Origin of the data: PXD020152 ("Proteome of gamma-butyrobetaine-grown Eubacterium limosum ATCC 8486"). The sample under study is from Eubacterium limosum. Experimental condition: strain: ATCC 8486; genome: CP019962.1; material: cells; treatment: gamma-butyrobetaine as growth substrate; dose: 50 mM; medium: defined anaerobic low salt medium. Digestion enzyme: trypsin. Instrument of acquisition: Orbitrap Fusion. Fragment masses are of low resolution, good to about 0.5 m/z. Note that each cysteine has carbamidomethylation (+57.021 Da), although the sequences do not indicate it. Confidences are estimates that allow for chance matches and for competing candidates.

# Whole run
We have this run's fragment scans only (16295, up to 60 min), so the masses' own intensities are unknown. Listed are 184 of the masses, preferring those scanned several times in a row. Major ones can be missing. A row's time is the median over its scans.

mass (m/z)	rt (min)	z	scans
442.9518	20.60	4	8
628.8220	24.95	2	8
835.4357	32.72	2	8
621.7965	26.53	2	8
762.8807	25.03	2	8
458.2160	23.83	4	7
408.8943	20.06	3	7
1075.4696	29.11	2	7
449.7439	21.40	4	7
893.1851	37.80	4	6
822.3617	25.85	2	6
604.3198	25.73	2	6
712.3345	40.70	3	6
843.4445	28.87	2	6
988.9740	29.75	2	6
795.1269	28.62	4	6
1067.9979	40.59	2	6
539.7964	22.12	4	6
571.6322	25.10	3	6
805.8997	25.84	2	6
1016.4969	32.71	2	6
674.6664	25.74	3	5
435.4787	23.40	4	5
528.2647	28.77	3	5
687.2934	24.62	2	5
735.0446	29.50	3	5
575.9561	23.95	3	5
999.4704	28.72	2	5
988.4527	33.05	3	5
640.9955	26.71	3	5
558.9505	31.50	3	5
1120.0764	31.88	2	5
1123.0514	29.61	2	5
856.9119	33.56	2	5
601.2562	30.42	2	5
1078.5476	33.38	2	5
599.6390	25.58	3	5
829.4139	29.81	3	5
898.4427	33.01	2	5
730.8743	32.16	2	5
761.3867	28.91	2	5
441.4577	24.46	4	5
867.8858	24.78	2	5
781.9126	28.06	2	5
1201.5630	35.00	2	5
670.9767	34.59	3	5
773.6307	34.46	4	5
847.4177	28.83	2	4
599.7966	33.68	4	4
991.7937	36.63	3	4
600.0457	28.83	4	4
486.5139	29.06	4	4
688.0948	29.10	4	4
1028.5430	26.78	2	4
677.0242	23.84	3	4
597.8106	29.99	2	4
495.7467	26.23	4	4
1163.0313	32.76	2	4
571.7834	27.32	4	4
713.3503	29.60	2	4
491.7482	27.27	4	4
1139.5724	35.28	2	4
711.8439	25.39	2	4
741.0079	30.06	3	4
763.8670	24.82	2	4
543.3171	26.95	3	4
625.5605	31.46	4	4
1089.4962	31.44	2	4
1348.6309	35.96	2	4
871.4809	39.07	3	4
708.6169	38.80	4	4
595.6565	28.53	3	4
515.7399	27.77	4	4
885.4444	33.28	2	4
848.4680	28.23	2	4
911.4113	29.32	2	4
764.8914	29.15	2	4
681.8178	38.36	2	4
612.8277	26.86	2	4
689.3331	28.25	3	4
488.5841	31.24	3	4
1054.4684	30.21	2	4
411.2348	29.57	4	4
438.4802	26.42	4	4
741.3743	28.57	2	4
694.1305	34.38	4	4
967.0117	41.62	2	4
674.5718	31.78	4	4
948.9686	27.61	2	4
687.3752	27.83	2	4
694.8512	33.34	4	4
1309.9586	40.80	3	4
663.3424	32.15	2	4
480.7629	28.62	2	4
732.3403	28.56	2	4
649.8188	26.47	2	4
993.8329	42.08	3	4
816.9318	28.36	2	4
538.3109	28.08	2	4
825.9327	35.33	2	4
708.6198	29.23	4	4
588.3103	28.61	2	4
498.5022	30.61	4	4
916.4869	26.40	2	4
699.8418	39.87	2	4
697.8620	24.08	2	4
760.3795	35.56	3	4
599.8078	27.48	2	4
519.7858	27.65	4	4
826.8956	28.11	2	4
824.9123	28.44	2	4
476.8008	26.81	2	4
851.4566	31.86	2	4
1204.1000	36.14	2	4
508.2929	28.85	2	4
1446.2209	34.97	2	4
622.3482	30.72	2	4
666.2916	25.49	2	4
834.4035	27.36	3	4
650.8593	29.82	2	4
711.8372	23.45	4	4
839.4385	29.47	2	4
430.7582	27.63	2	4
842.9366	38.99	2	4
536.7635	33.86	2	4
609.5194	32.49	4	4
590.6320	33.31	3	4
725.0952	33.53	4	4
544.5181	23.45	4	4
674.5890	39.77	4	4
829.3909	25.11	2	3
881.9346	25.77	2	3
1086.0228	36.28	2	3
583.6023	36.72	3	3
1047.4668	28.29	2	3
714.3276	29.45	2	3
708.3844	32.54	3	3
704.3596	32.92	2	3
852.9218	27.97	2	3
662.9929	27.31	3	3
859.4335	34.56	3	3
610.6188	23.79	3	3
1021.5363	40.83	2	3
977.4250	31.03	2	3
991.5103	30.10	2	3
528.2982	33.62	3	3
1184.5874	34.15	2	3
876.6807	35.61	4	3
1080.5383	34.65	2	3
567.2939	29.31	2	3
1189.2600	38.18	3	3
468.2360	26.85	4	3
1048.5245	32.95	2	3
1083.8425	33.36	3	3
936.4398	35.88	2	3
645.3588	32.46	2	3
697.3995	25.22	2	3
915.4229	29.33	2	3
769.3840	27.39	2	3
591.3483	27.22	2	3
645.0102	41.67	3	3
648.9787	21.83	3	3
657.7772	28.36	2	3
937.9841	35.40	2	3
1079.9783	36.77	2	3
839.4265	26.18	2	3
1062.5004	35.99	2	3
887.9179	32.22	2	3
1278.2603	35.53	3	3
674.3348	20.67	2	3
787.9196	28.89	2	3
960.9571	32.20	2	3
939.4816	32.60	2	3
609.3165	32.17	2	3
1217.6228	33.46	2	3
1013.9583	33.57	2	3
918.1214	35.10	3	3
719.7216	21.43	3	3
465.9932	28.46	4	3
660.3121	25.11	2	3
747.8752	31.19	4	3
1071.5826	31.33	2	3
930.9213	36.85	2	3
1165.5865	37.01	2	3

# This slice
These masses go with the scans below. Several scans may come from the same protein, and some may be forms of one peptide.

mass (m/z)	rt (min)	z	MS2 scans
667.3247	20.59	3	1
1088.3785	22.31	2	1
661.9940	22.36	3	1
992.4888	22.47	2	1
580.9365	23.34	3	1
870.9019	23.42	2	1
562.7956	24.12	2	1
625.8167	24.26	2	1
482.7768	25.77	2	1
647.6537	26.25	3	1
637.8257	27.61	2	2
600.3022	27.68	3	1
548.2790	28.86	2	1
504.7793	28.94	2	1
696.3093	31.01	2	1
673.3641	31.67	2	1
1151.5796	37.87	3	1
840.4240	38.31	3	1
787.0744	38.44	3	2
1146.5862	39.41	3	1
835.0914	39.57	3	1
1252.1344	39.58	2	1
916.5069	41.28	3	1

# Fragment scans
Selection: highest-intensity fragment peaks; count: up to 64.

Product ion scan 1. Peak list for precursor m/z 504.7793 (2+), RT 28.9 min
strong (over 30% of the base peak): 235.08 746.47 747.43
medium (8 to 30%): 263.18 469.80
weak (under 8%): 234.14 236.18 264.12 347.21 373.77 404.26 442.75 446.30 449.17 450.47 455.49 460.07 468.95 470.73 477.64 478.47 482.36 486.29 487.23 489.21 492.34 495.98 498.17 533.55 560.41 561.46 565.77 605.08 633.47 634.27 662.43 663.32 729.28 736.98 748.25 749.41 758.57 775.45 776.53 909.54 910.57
Peptide candidates:
- VYWNVISK	high
Marked peaks: y2 = 234.14; a2 = 235.08; b2 = 263.18; y3 = 347.21; y6 2+ = 373.77; b3 = 449.17; y7 2+ = 455.49; parent-H2O 2+ = 495.98; y5 = 560.41; y5 isotope = 561.46; b5 = 662.43; b5 isotope = 663.32; y6 = 746.47; y6 isotope = 747.43; b6 = 775.45; b6 isotope = 776.53; y7 = 909.54

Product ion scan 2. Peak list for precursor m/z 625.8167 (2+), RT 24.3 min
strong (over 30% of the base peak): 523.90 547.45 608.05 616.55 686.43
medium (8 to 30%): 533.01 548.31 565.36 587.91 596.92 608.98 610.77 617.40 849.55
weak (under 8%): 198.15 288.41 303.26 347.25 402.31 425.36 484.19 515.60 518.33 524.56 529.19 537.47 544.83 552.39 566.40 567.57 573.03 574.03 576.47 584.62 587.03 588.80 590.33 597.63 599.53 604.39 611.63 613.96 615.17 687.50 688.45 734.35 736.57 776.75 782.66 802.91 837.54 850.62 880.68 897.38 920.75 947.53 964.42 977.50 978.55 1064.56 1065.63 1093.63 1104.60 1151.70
Peptide candidates:
- VSSGAYPELAEK	high
Marked peaks: a4 = 303.26; y3 = 347.25; b5 = 402.31; y7 2+ = 425.36; y10-H2O 2+ = 523.90; y10 2+ = 533.01; b6 = 565.36; b6 isotope = 566.40; parent-H2O 2+ = 616.55; y6 = 686.43; y6 isotope = 687.50; y7 = 849.55; y7 isotope = 850.62; a10 = 947.53; y9 = 977.50; y10 = 1064.56; b11 = 1104.60; y11 = 1151.70

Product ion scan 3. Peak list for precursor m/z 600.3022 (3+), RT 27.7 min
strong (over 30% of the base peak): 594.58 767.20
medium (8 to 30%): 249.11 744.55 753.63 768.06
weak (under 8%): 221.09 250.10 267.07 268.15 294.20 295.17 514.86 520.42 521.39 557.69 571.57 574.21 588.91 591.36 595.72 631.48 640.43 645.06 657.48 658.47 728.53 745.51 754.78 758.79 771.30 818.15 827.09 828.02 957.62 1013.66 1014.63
Peptide candidates:
- EHPFFIATQAHPEFK	high
Marked peaks: b2-H2O = 249.11; b2 = 267.07; y2 = 294.20; y4 = 520.42; y4 isotope = 521.39; parent-H2O 3+ = 594.58; b13-H2O 2+ = 744.55; b13 2+ = 753.63; y13 2+ = 767.20

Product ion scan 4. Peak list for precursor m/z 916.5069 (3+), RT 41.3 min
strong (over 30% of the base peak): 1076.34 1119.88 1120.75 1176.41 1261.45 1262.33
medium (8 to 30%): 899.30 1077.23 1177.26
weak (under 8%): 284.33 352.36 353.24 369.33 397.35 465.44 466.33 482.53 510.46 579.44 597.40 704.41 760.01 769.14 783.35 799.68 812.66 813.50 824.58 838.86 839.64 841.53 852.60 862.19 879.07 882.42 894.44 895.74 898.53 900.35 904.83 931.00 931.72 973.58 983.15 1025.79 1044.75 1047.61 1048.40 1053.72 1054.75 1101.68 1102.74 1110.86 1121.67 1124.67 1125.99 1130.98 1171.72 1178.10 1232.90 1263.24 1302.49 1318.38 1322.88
Peptide candidates:
- IIGLISGEELVSEVHAGEDVLVLLDK	high
Marked peaks: b3 = 284.33; b4 = 397.35; b5 = 510.46; b6-H2O = 579.44; y13 2+ = 704.41; y14 2+ = 769.14; b8 = 783.35; y15 2+ = 812.66; y16 2+ = 862.19; y18 2+ = 983.15; y19 2+ = 1047.61; y20 2+ = 1076.34; y21 2+ = 1119.88; b11 = 1124.67; y11 = 1171.72; y22 2+ = 1176.41; y23 2+ = 1232.90; y24 2+ = 1261.45

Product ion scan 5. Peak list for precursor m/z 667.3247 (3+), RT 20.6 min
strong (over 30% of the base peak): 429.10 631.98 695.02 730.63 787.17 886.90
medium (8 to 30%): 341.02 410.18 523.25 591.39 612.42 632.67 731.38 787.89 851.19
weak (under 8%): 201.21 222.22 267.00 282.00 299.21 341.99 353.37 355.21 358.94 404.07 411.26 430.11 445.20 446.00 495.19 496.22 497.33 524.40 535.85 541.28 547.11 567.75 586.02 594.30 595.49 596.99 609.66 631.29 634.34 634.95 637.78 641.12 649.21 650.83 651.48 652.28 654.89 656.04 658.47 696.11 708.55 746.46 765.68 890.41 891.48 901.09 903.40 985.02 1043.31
Peptide candidates:
- EVAQIAGGGGGGRPDM(ox)AQAGGK	fairly high
Marked peaks: a2 = 201.21; b4-H2O = 410.18; b5-H2O = 523.25; b5 = 541.28; y20 3+ = 591.39; b6-H2O = 594.30; b6-H2O isotope = 595.49; b6 = 612.42; y14 2+ = 637.78; y16 2+ = 695.02; y17 2+ = 730.63; y18 2+ = 787.17; y19 2+ = 851.19; y20 2+ = 886.90; y9 = 890.41; y9 isotope = 891.48

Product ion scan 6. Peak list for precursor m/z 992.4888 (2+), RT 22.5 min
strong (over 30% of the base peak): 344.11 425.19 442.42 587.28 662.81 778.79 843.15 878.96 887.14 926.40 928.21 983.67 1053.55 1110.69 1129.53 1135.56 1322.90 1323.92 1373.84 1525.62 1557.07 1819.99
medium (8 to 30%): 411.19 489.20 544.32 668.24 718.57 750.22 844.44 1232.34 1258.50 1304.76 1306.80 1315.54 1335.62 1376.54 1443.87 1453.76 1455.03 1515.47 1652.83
Peptide candidates:
- EVAQIAGGGGGGRPDMAQAGGK	high
Marked peaks: b4-NH3 = 411.19; y5-H2O = 442.42; y11 2+ = 544.32; b16-H2O 2+ = 718.57; y19 2+ = 843.15; y21 2+ = 928.21; parent-H2O 2+ = 983.67; b13 = 1110.69; b15-H2O = 1304.76; y15 = 1315.54; b15 = 1322.90; b15 isotope = 1323.92; y17 = 1443.87; b16 = 1453.76; y18 = 1557.07; b18 = 1652.83; b21-H2O = 1819.99

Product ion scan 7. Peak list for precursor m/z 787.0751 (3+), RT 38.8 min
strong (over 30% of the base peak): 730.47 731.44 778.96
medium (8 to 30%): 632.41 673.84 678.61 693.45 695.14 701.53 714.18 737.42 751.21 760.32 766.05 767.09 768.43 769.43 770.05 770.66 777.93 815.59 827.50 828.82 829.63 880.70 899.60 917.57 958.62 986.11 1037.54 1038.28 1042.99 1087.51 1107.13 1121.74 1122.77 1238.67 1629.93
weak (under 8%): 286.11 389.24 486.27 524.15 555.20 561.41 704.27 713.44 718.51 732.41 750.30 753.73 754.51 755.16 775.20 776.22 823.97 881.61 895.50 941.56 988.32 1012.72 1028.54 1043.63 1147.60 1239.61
Peptide candidates:
- DAVVTNLDAPELYEVPLMLEK	high
Marked peaks: b3 = 286.11; y3 = 389.24; b5 = 486.27; y9 2+ = 561.41; b13 2+ = 701.53; b7 = 713.44; y6 = 730.47; y6 isotope = 731.44; b14 2+ = 766.05; y14 2+ = 823.97; y7 = 829.63; y15 2+ = 880.70; b9 = 899.60; y8-NH3 = 941.56; y8 = 958.62; b18 2+ = 986.11; y17 2+ = 988.32; y18 2+ = 1037.54; b19 2+ = 1042.99; y19 2+ = 1087.51; b20 2+ = 1107.13; y9 = 1121.74; y20 2+ = 1122.77; b12 = 1238.67; b12 isotope = 1239.61; b15 = 1629.93

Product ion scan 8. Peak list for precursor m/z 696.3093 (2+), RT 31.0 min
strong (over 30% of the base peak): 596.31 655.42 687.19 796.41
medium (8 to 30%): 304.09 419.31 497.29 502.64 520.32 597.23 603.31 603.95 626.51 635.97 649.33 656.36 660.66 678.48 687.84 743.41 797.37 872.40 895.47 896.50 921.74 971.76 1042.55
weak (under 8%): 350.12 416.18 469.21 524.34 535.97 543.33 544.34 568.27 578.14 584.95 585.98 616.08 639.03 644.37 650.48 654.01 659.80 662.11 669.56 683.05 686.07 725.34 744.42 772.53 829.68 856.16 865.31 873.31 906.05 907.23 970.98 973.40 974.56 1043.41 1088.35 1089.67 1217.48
Peptide candidates:
- ADYFVFETDER	high
Marked peaks: y2 = 304.09; b3 = 350.12; y3 = 419.31; a4 = 469.21; b4 = 497.29; y4 = 520.32; b5 = 596.31; b5 isotope = 597.23; y9 2+ = 603.31; y5 = 649.33; y5 isotope = 650.48; parent-H2O 2+ = 687.19; b6-H2O = 725.34; b6 = 743.41; b6 isotope = 744.42; y6 = 796.41; y6 isotope = 797.37; b7 = 872.40; b7 isotope = 873.31; y7 = 895.47; y7 isotope = 896.50; b8 = 973.40; b8 isotope = 974.56; y8 = 1042.55; y8 isotope = 1043.41; b10 = 1217.48

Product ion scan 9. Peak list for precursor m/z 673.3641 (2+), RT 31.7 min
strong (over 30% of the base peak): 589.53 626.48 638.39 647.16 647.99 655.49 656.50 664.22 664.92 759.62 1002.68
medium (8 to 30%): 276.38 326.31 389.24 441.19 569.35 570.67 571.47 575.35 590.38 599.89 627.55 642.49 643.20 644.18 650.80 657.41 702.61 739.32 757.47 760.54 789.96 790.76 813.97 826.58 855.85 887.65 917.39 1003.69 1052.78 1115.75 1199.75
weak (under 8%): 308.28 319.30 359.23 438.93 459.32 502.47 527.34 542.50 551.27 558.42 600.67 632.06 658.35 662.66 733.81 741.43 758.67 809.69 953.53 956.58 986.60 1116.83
Peptide candidates:
- ETIDQGLSLLEK	high
Marked peaks: y2 = 276.38; b3-H2O = 326.31; y3 = 389.24; b4 = 459.32; y4 = 502.47; y10 2+ = 558.42; b5-H2O = 569.35; y5-H2O = 571.47; y5 = 589.53; y5 isotope = 590.38; b6-H2O = 626.48; b6-H2O isotope = 627.55; parent-H2O 2+ = 664.22; y6 = 702.61; b7 = 757.47; y7 = 759.62; y7 isotope = 760.54; b8-H2O = 826.58; y8 = 887.65; y9 = 1002.68; y9 isotope = 1003.69; b10-H2O = 1052.78; y10 = 1115.75; y10 isotope = 1116.83; b11 = 1199.75

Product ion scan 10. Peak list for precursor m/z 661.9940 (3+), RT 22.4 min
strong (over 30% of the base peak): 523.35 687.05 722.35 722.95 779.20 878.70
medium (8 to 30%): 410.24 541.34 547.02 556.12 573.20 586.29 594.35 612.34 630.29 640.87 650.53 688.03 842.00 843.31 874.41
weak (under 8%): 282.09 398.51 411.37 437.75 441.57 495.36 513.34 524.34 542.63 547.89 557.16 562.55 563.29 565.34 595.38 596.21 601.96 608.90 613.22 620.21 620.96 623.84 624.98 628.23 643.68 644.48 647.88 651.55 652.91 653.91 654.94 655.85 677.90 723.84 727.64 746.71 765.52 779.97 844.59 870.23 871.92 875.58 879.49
Against scan 5, the neutral mass is about 15.99 Da lighter. Shared peaks include that scan's b5 and b6. Moved by the same mass, divided by the ion's charge: scan 5's y9 to 874.41, y16 2+ to 687.05, y17 2+ to 722.35, y18 2+ to 779.20, y19 2+ to 843.31.
Peptide candidates:
- EVAQIAGGGGGGRPDMAQAGGK	fairly high
Marked peaks: b4-H2O = 410.24; b4-H2O isotope = 411.37; b5-H2O = 523.35; b5 = 541.34; b13-H2O 2+ = 547.02; b13 2+ = 556.12; y12 2+ = 573.20; y20 3+ = 586.29; b6-H2O = 594.35; b6-H2O isotope = 595.38; b6 = 612.34; b6 isotope = 613.22; y14 2+ = 630.29; y16 2+ = 687.05; y17 2+ = 722.35; y18 2+ = 779.20; y19 2+ = 843.31; y9 = 874.41; y9 isotope = 875.58; y20 2+ = 878.70

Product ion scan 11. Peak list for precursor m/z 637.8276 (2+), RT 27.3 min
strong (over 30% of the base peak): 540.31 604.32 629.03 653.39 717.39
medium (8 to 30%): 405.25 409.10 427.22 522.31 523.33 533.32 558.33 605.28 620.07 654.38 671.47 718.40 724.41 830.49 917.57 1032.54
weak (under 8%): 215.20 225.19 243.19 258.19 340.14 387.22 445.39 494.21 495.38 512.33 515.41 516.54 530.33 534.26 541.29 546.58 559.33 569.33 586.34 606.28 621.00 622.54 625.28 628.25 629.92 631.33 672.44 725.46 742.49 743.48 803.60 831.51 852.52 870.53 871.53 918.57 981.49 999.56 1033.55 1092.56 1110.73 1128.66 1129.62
Peptide candidates:
- ELDSLIAQEEK	high
Marked peaks: a2 = 215.20; b2-H2O = 225.19; b2 = 243.19; y2-H2O = 258.19; b3-H2O = 340.14; y3-H2O = 387.22; y3 = 405.25; b4-H2O = 427.22; a5 = 530.33; y4 = 533.32; y4 isotope = 534.26; b5-H2O = 540.31; b5-H2O isotope = 541.29; b5 = 558.33; b5 isotope = 559.33; y5-H2O = 586.34; y5 = 604.32; y5 isotope = 605.28; parent-H2O 2+ = 629.03; b6-H2O = 653.39; b6-H2O isotope = 654.38; b6 = 671.47; b6 isotope = 672.44; y6 = 717.39; y6 isotope = 718.40; b7-H2O = 724.41; b7-H2O isotope = 725.46; b7 = 742.49; b7 isotope = 743.48; y7 = 830.49; y7 isotope = 831.51; b8-H2O = 852.52; b8 = 870.53; b8 isotope = 871.53; y8 = 917.57; y8 isotope = 918.57; b9-H2O = 981.49; b9 = 999.56; y9 = 1032.54; y9 isotope = 1033.55

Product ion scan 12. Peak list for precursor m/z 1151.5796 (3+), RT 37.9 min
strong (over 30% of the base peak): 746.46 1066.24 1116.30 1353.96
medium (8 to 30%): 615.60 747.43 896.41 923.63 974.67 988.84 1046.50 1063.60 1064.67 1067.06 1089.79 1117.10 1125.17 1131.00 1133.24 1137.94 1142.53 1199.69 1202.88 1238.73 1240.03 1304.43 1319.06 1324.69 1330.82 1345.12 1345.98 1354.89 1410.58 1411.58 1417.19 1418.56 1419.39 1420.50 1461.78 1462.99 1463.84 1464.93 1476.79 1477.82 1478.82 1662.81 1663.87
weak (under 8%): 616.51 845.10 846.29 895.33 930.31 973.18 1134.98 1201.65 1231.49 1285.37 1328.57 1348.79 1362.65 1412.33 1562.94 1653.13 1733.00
Peptide candidates:
- ISLFCNVDKDAVVTN(deam)LDAPELYEVPLM(ox)LEK	medium
Marked peaks: y6 = 746.46; y6 isotope = 747.43; b16 2+ = 896.41; y8 = 974.67; b18 2+ = 988.84; y18 2+ = 1046.50; y20 2+ = 1131.00; b22 2+ = 1240.03; b23 2+ = 1304.43; b24-H2O 2+ = 1345.12; b24 2+ = 1353.96; y25 2+ = 1417.19; b13 = 1461.78; y12 = 1476.79; y12 isotope = 1477.82; b14 = 1562.94; y14 = 1662.81; y14 isotope = 1663.87

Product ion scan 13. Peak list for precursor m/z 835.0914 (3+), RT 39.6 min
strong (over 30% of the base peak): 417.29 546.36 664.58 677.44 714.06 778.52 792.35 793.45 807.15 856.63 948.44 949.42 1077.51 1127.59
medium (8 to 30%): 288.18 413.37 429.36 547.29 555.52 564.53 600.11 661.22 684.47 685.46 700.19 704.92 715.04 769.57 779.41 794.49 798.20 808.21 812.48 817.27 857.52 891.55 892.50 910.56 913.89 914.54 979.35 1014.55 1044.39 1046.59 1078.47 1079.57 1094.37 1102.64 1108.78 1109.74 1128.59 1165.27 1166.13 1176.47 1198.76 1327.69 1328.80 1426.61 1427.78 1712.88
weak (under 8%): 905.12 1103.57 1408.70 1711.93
Peptide candidates:
- VTVIDGVQTTIAEVEGVDMEELR	high
Marked peaks: y2 = 288.18; b4 = 413.37; y3 = 417.29; y4 = 546.36; y4 isotope = 547.29; b11-H2O 2+ = 555.52; b11 2+ = 564.53; b12 2+ = 600.11; b13 2+ = 664.58; y5 = 677.44; b7 = 684.47; b14-H2O 2+ = 704.92; b14 2+ = 714.06; b15-H2O 2+ = 769.57; b15 2+ = 778.52; y6 = 792.35; y6 isotope = 793.45; b16-H2O 2+ = 798.20; b16 2+ = 807.15; b8 = 812.48; b17 2+ = 856.63; y7 = 891.55; y7 isotope = 892.50; b18-H2O 2+ = 905.12; y16 2+ = 910.56; b18 2+ = 913.89; y8 = 948.44; y8 isotope = 949.42; b10 = 1014.55; b20 2+ = 1044.39; y9 = 1077.51; y9 isotope = 1078.47; y20 2+ = 1102.64; b21 2+ = 1108.78; b11 = 1127.59; b11 isotope = 1128.59; b22 2+ = 1165.27; y10 = 1176.47; b12 = 1198.76; b13 = 1327.69; b13 isotope = 1328.80; b14-H2O = 1408.70; b17 = 1711.93

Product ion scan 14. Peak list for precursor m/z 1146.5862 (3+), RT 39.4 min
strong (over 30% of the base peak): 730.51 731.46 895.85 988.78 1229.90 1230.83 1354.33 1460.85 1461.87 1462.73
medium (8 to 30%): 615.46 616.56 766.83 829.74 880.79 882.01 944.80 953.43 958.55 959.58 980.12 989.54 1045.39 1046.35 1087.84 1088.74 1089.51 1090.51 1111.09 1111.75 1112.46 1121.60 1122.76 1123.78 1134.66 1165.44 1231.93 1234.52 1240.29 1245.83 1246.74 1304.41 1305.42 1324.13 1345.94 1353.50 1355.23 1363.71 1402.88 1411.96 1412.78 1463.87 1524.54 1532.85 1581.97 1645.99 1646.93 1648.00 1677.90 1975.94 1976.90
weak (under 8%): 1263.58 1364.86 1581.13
Peptide candidates:
- ISLFCNVDKDAVVTN(deam)LDAPELYEVPLMLEK picked at isotope +1	medium
- ISLFCN(deam)VDKDAVVTNLDAPELYEVPLMLEK picked at isotope +1	very low
Marked peaks (first sequence): y5-H2O = 615.46; y5-H2O isotope = 616.56; y6 = 730.51; y6 isotope = 731.46; y7 = 829.74; y15 2+ = 880.79; b16 2+ = 895.85; b17 2+ = 953.43; y8 = 958.55; y17 2+ = 988.78; y19 2+ = 1087.84; y9 = 1121.60; y9 isotope = 1122.76; y10 = 1234.52; b22 2+ = 1240.29; b11 = 1263.58; b24 2+ = 1354.33; y11 = 1363.71; y11 isotope = 1364.86; b25 2+ = 1402.88; y12 = 1460.85; b28 2+ = 1581.13; b29 2+ = 1645.99; y14 = 1646.93; y14 isotope = 1648.00; b15 = 1677.90; y17 = 1975.94

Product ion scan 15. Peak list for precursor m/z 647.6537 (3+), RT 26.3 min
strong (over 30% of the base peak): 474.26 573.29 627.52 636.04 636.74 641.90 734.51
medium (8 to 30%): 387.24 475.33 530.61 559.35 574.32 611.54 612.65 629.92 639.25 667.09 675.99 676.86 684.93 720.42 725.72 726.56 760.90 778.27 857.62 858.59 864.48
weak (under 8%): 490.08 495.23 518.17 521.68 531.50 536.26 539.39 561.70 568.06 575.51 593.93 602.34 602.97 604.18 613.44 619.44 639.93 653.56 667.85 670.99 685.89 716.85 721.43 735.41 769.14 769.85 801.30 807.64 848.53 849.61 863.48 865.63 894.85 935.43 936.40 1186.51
Peptide candidates:
- QVLGDHVEQAGSFVSPDR	high
Marked peaks: y3 = 387.24; y4 = 474.26; y4 isotope = 475.33; b10 2+ = 539.39; y5 = 573.29; y5 isotope = 574.32; b12 2+ = 611.54; parent-H2O 3+ = 641.90; b13-H2O 2+ = 675.99; b13 2+ = 684.93; y6 = 720.42; y6 isotope = 721.43; b14 2+ = 734.51; b15 2+ = 778.27; y16 2+ = 857.62; y8 = 864.48; y8 isotope = 865.63; y9 = 935.43

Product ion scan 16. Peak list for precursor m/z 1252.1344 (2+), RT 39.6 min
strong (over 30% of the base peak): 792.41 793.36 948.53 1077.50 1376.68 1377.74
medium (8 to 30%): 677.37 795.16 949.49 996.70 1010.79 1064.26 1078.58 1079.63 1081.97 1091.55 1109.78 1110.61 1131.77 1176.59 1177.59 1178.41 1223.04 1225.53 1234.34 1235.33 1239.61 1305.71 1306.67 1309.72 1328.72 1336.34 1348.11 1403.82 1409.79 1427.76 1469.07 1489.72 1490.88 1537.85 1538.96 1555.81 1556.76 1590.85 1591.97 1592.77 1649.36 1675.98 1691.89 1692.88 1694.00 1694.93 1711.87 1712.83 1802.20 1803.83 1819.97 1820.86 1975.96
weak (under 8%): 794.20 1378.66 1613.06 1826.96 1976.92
Same neutral mass as scan 13, at another charge and at about the same time. Shared peaks include that scan's b17, y5, y6, y8, y9 and y10.
Peptide candidates:
- VTVIDGVQTTIAEVEGVDMEELR	high
Marked peaks: y5 = 677.37; y6 = 792.41; y6 isotope = 793.36; y8 = 948.53; y8 isotope = 949.49; y9 = 1077.50; y9 isotope = 1078.58; y10 = 1176.59; y10 isotope = 1177.59; y11 = 1305.71; y11 isotope = 1306.67; b13-H2O = 1309.72; y12 = 1376.68; y12 isotope = 1377.74; b14-NH3 = 1409.79; y13 = 1489.72; y13 isotope = 1490.88; b15-H2O = 1537.85; b15-H2O isotope = 1538.96; b15 = 1555.81; b15 isotope = 1556.76; y14 = 1590.85; b16 = 1613.06; y15 = 1691.89; b17 = 1711.87; b17 isotope = 1712.83; y16 = 1819.97; y16 isotope = 1820.86; b18 = 1826.96; y18 = 1975.96; y18 isotope = 1976.92

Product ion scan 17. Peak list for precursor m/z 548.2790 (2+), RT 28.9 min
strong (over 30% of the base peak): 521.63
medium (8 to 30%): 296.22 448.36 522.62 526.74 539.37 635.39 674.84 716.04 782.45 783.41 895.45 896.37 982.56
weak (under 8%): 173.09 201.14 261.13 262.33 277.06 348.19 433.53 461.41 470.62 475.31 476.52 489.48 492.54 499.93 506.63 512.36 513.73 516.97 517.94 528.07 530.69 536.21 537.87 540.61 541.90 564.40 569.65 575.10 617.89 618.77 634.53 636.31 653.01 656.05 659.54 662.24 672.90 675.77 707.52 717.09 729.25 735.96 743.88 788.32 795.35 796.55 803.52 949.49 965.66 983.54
Peptide candidates:
- ISLFCNVDK	high
Marked peaks: b2 = 201.14; y2 = 262.33; b3-H2O = 296.22; y7 2+ = 448.36; b4 = 461.41; y4 = 475.31; parent-H2O 2+ = 539.37; y5 = 635.39; y5 isotope = 636.31; y6 = 782.45; y6 isotope = 783.41; y7 = 895.45; y7 isotope = 896.37; b8 = 949.49; y8 = 982.56; y8 isotope = 983.54

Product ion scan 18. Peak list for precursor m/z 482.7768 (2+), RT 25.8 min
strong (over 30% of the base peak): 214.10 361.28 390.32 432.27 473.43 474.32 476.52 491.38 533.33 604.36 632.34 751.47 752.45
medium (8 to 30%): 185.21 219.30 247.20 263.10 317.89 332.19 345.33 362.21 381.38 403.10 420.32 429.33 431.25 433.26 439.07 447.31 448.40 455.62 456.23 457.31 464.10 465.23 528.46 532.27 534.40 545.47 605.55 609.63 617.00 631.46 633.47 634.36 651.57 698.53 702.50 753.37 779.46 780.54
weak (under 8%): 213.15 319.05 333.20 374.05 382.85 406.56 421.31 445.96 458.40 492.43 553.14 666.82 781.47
Peptide candidates:
- VNFIATATK	high
Marked peaks: b2 = 214.10; b3 = 361.28; b3 isotope = 362.21; y4 = 420.32; b4-H2O = 456.23; y5 = 491.38; y5 isotope = 492.43; b5 = 545.47; y6 = 604.36; y6 isotope = 605.55; y7 = 751.47; y7 isotope = 752.45

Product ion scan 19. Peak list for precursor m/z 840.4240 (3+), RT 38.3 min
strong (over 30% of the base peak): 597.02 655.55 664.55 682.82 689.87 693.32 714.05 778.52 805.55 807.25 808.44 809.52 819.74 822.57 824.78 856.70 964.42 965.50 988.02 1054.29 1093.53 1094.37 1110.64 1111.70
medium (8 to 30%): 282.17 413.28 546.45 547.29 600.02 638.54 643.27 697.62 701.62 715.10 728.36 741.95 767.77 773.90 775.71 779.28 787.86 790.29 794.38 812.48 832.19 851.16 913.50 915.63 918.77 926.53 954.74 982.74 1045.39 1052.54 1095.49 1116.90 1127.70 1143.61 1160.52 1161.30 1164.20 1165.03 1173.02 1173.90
Compared with scan 16, the neutral mass is about 16.00 Da heavier. Shifted by that mass: scan 16's y5 to 693.32, y8 to 964.42, y9 to 1093.53.
Peptide candidates:
- VTVIDGVQTTIAEVEGVDM(ox)EELR	high
Marked peaks: b3-H2O = 282.17; b4 = 413.28; y4 = 546.45; y9 2+ = 547.29; y10 2+ = 597.02; b12 2+ = 600.02; b13-H2O 2+ = 655.55; b13 2+ = 664.55; y5 = 693.32; b14 2+ = 714.05; b15 2+ = 778.52; y6-H2O = 790.29; b8-H2O = 794.38; b16 2+ = 807.25; b8 = 812.48; b17 2+ = 856.70; b9 = 913.50; y16 2+ = 918.77; y8 = 964.42; y19 2+ = 1054.29; y9 = 1093.53; y20 2+ = 1110.64; b21 2+ = 1116.90; b11 = 1127.70; y21 2+ = 1160.52; b22-H2O 2+ = 1164.20; b22 2+ = 1173.02

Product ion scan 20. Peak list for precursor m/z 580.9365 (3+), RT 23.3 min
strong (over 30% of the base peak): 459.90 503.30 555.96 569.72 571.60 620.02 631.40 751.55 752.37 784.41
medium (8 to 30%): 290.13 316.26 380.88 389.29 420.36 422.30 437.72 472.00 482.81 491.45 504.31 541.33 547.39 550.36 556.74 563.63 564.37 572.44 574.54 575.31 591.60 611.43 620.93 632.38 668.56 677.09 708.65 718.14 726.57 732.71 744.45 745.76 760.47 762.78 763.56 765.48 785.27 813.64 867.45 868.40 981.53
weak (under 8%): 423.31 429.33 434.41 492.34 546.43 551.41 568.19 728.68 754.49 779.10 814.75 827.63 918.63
Peptide candidates:
- WVHSEDLNEQNVDR	high
Marked peaks: y2 = 290.13; y5 2+ = 316.26; y6 2+ = 380.88; y3 = 389.29; b3 = 423.31; b7 2+ = 434.41; y7 2+ = 437.72; b8 2+ = 491.45; y4 = 503.30; y4 isotope = 504.31; b9 2+ = 555.96; b10 2+ = 620.02; y5 = 631.40; y5 isotope = 632.38; b11 2+ = 677.09; b12 2+ = 726.57; y12 2+ = 728.68; b6 = 754.49; y6 = 760.47; b7 = 867.45; b8 = 981.53

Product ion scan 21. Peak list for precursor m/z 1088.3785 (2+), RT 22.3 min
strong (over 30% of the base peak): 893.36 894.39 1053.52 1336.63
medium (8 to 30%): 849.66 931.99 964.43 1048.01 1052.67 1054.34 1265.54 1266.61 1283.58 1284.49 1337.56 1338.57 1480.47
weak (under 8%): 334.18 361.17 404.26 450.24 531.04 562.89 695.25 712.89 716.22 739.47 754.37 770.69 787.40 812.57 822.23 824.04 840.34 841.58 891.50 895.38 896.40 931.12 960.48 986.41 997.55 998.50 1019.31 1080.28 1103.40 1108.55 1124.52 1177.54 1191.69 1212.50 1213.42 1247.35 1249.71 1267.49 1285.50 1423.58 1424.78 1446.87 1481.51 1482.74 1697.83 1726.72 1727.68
Peptide candidates:
- GEEYGCGSPDCAPGCECDR	high
Marked peaks: y3 = 450.24; y9 2+ = 562.89; y5 = 739.47; b8-H2O = 822.23; b8 = 840.34; y15 2+ = 849.66; y7 = 893.36; y7 isotope = 894.39; y16 2+ = 931.12; y8 = 964.43; b10 = 1052.67; y9 = 1124.52; b11 = 1212.50; b11 isotope = 1213.42; b12-H2O = 1265.54; b12-H2O isotope = 1266.61; b12 = 1283.58; y11 = 1336.63; y11 isotope = 1337.56; y12 = 1423.58; y13 = 1480.47; y13 isotope = 1481.51; y15 = 1697.83; b16 = 1726.72

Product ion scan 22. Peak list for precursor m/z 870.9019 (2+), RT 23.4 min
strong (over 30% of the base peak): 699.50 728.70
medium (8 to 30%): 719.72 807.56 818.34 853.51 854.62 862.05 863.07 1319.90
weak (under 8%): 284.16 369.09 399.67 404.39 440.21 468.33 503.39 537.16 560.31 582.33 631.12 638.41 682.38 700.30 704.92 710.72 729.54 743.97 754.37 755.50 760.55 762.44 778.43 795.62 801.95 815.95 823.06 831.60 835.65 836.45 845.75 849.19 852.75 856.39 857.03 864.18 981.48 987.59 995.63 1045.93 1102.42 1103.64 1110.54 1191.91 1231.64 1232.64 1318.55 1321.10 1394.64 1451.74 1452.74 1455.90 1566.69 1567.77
The same neutral mass as scan 20, in a different charge state and at about the same time. Shared peaks include that scan's b6, b8, y4, y6 and y12 2+.
Peptide candidates:
- WVHSEDLNEQNVDR	high
Marked peaks: y4 = 503.39; y12-H2O 2+ = 719.72; y12 2+ = 728.70; b6 = 754.37; y6 = 760.55; y7-H2O = 856.39; parent-H2O 2+ = 862.05; b8 = 981.48; y8 = 987.59; b9 = 1110.54; y10 = 1231.64; y11 = 1318.55; b12 = 1451.74; y12 = 1455.90; b13 = 1566.69

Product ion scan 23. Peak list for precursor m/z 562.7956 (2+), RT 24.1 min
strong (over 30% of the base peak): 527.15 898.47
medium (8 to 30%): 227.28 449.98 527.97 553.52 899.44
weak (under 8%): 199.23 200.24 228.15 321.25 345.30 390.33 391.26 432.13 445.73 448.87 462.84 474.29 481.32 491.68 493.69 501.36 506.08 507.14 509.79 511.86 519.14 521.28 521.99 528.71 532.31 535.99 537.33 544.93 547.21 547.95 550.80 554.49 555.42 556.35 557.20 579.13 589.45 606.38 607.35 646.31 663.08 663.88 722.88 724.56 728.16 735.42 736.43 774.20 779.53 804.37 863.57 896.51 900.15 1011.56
Peptide candidates:
- LIYEGVESSK	high
Marked peaks: a2 = 199.23; b2 = 227.28; y3 = 321.25; b3 = 390.33; y8 2+ = 449.98; y5-NH3 = 532.31; parent-H2O 2+ = 553.52; y6 = 606.38; y6 isotope = 607.35; y7 = 735.42; y7 isotope = 736.43; b7 = 804.37; y8 = 898.47; y8 isotope = 899.44

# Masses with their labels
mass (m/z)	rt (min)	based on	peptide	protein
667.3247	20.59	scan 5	EVAQIAGGGGGGRPDM(ox)AQAGGK	alaS
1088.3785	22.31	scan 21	GEEYGCGSPDCAPGCECDR	alaS
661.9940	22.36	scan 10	EVAQIAGGGGGGRPDMAQAGGK	alaS
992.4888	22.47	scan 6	EVAQIAGGGGGGRPDMAQAGGK	alaS
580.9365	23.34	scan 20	WVHSEDLNEQNVDR	pyrG
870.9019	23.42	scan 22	WVHSEDLNEQNVDR	pyrG
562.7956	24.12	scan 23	LIYEGVESSK	murT
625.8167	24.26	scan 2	VSSGAYPELAEK	alaS
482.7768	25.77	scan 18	VNFIATATK	alaS
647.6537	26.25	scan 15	QVLGDHVEQAGSFVSPDR	alaS
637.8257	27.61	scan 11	ELDSLIAQEEK	alaS
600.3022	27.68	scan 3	EHPFFIATQAHPEFK	pyrG
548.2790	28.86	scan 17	ISLFCNVDK	pyrG
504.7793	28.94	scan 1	VYWNVISK	pyrG
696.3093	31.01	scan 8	ADYFVFETDER	murT
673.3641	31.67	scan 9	ETIDQGLSLLEK	alaS
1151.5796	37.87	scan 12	ISLFCNVDKDAVVTN(deam)LDAPELYEVPLM(ox)LEK (uncertain)	pyrG, if the peptide is right
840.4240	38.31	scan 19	VTVIDGVQTTIAEVEGVDM(ox)EELR	alaS
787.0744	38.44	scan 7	DAVVTNLDAPELYEVPLMLEK	pyrG
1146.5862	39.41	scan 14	ISLFCNVDKDAVVTN(deam)LDAPELYEVPLMLEK picked at isotope +1 (uncertain)	pyrG
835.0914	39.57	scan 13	VTVIDGVQTTIAEVEGVDMEELR	alaS
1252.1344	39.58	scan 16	VTVIDGVQTTIAEVEGVDMEELR	alaS
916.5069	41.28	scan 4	IIGLISGEELVSEVHAGEDVLVLLDK	alaS

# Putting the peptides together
- Scans 1, 3, 7, 14, 17, 20 and 22: 6 peptides of CTP synthase (pyrG, A0AAC9QYV7). These scans cover residues 95-102, 227-256, 330-343 and 500-514 of its 540 residues. Scan 12 may belong here too.
- Scans 2, 4, 5, 6, 9, 10, 11, 13, 15, 16, 18, 19 and 21: 9 peptides of Alanine--tRNA ligase (alaS, A0AAC9QT51). These scans cover residues 177-195, 333-344, 361-383, 471-496, 578-595, 767-789, 814-822 and 837-858 of its 879 residues.
- Scans 8 and 23: 2 peptides of Lipid II isoglutaminyl synthase (glutamine-hydrolyzing) subunit MurT (murT, A0AAC9W4L2). These scans cover residues 108-118 and 396-405 of its 449 residues.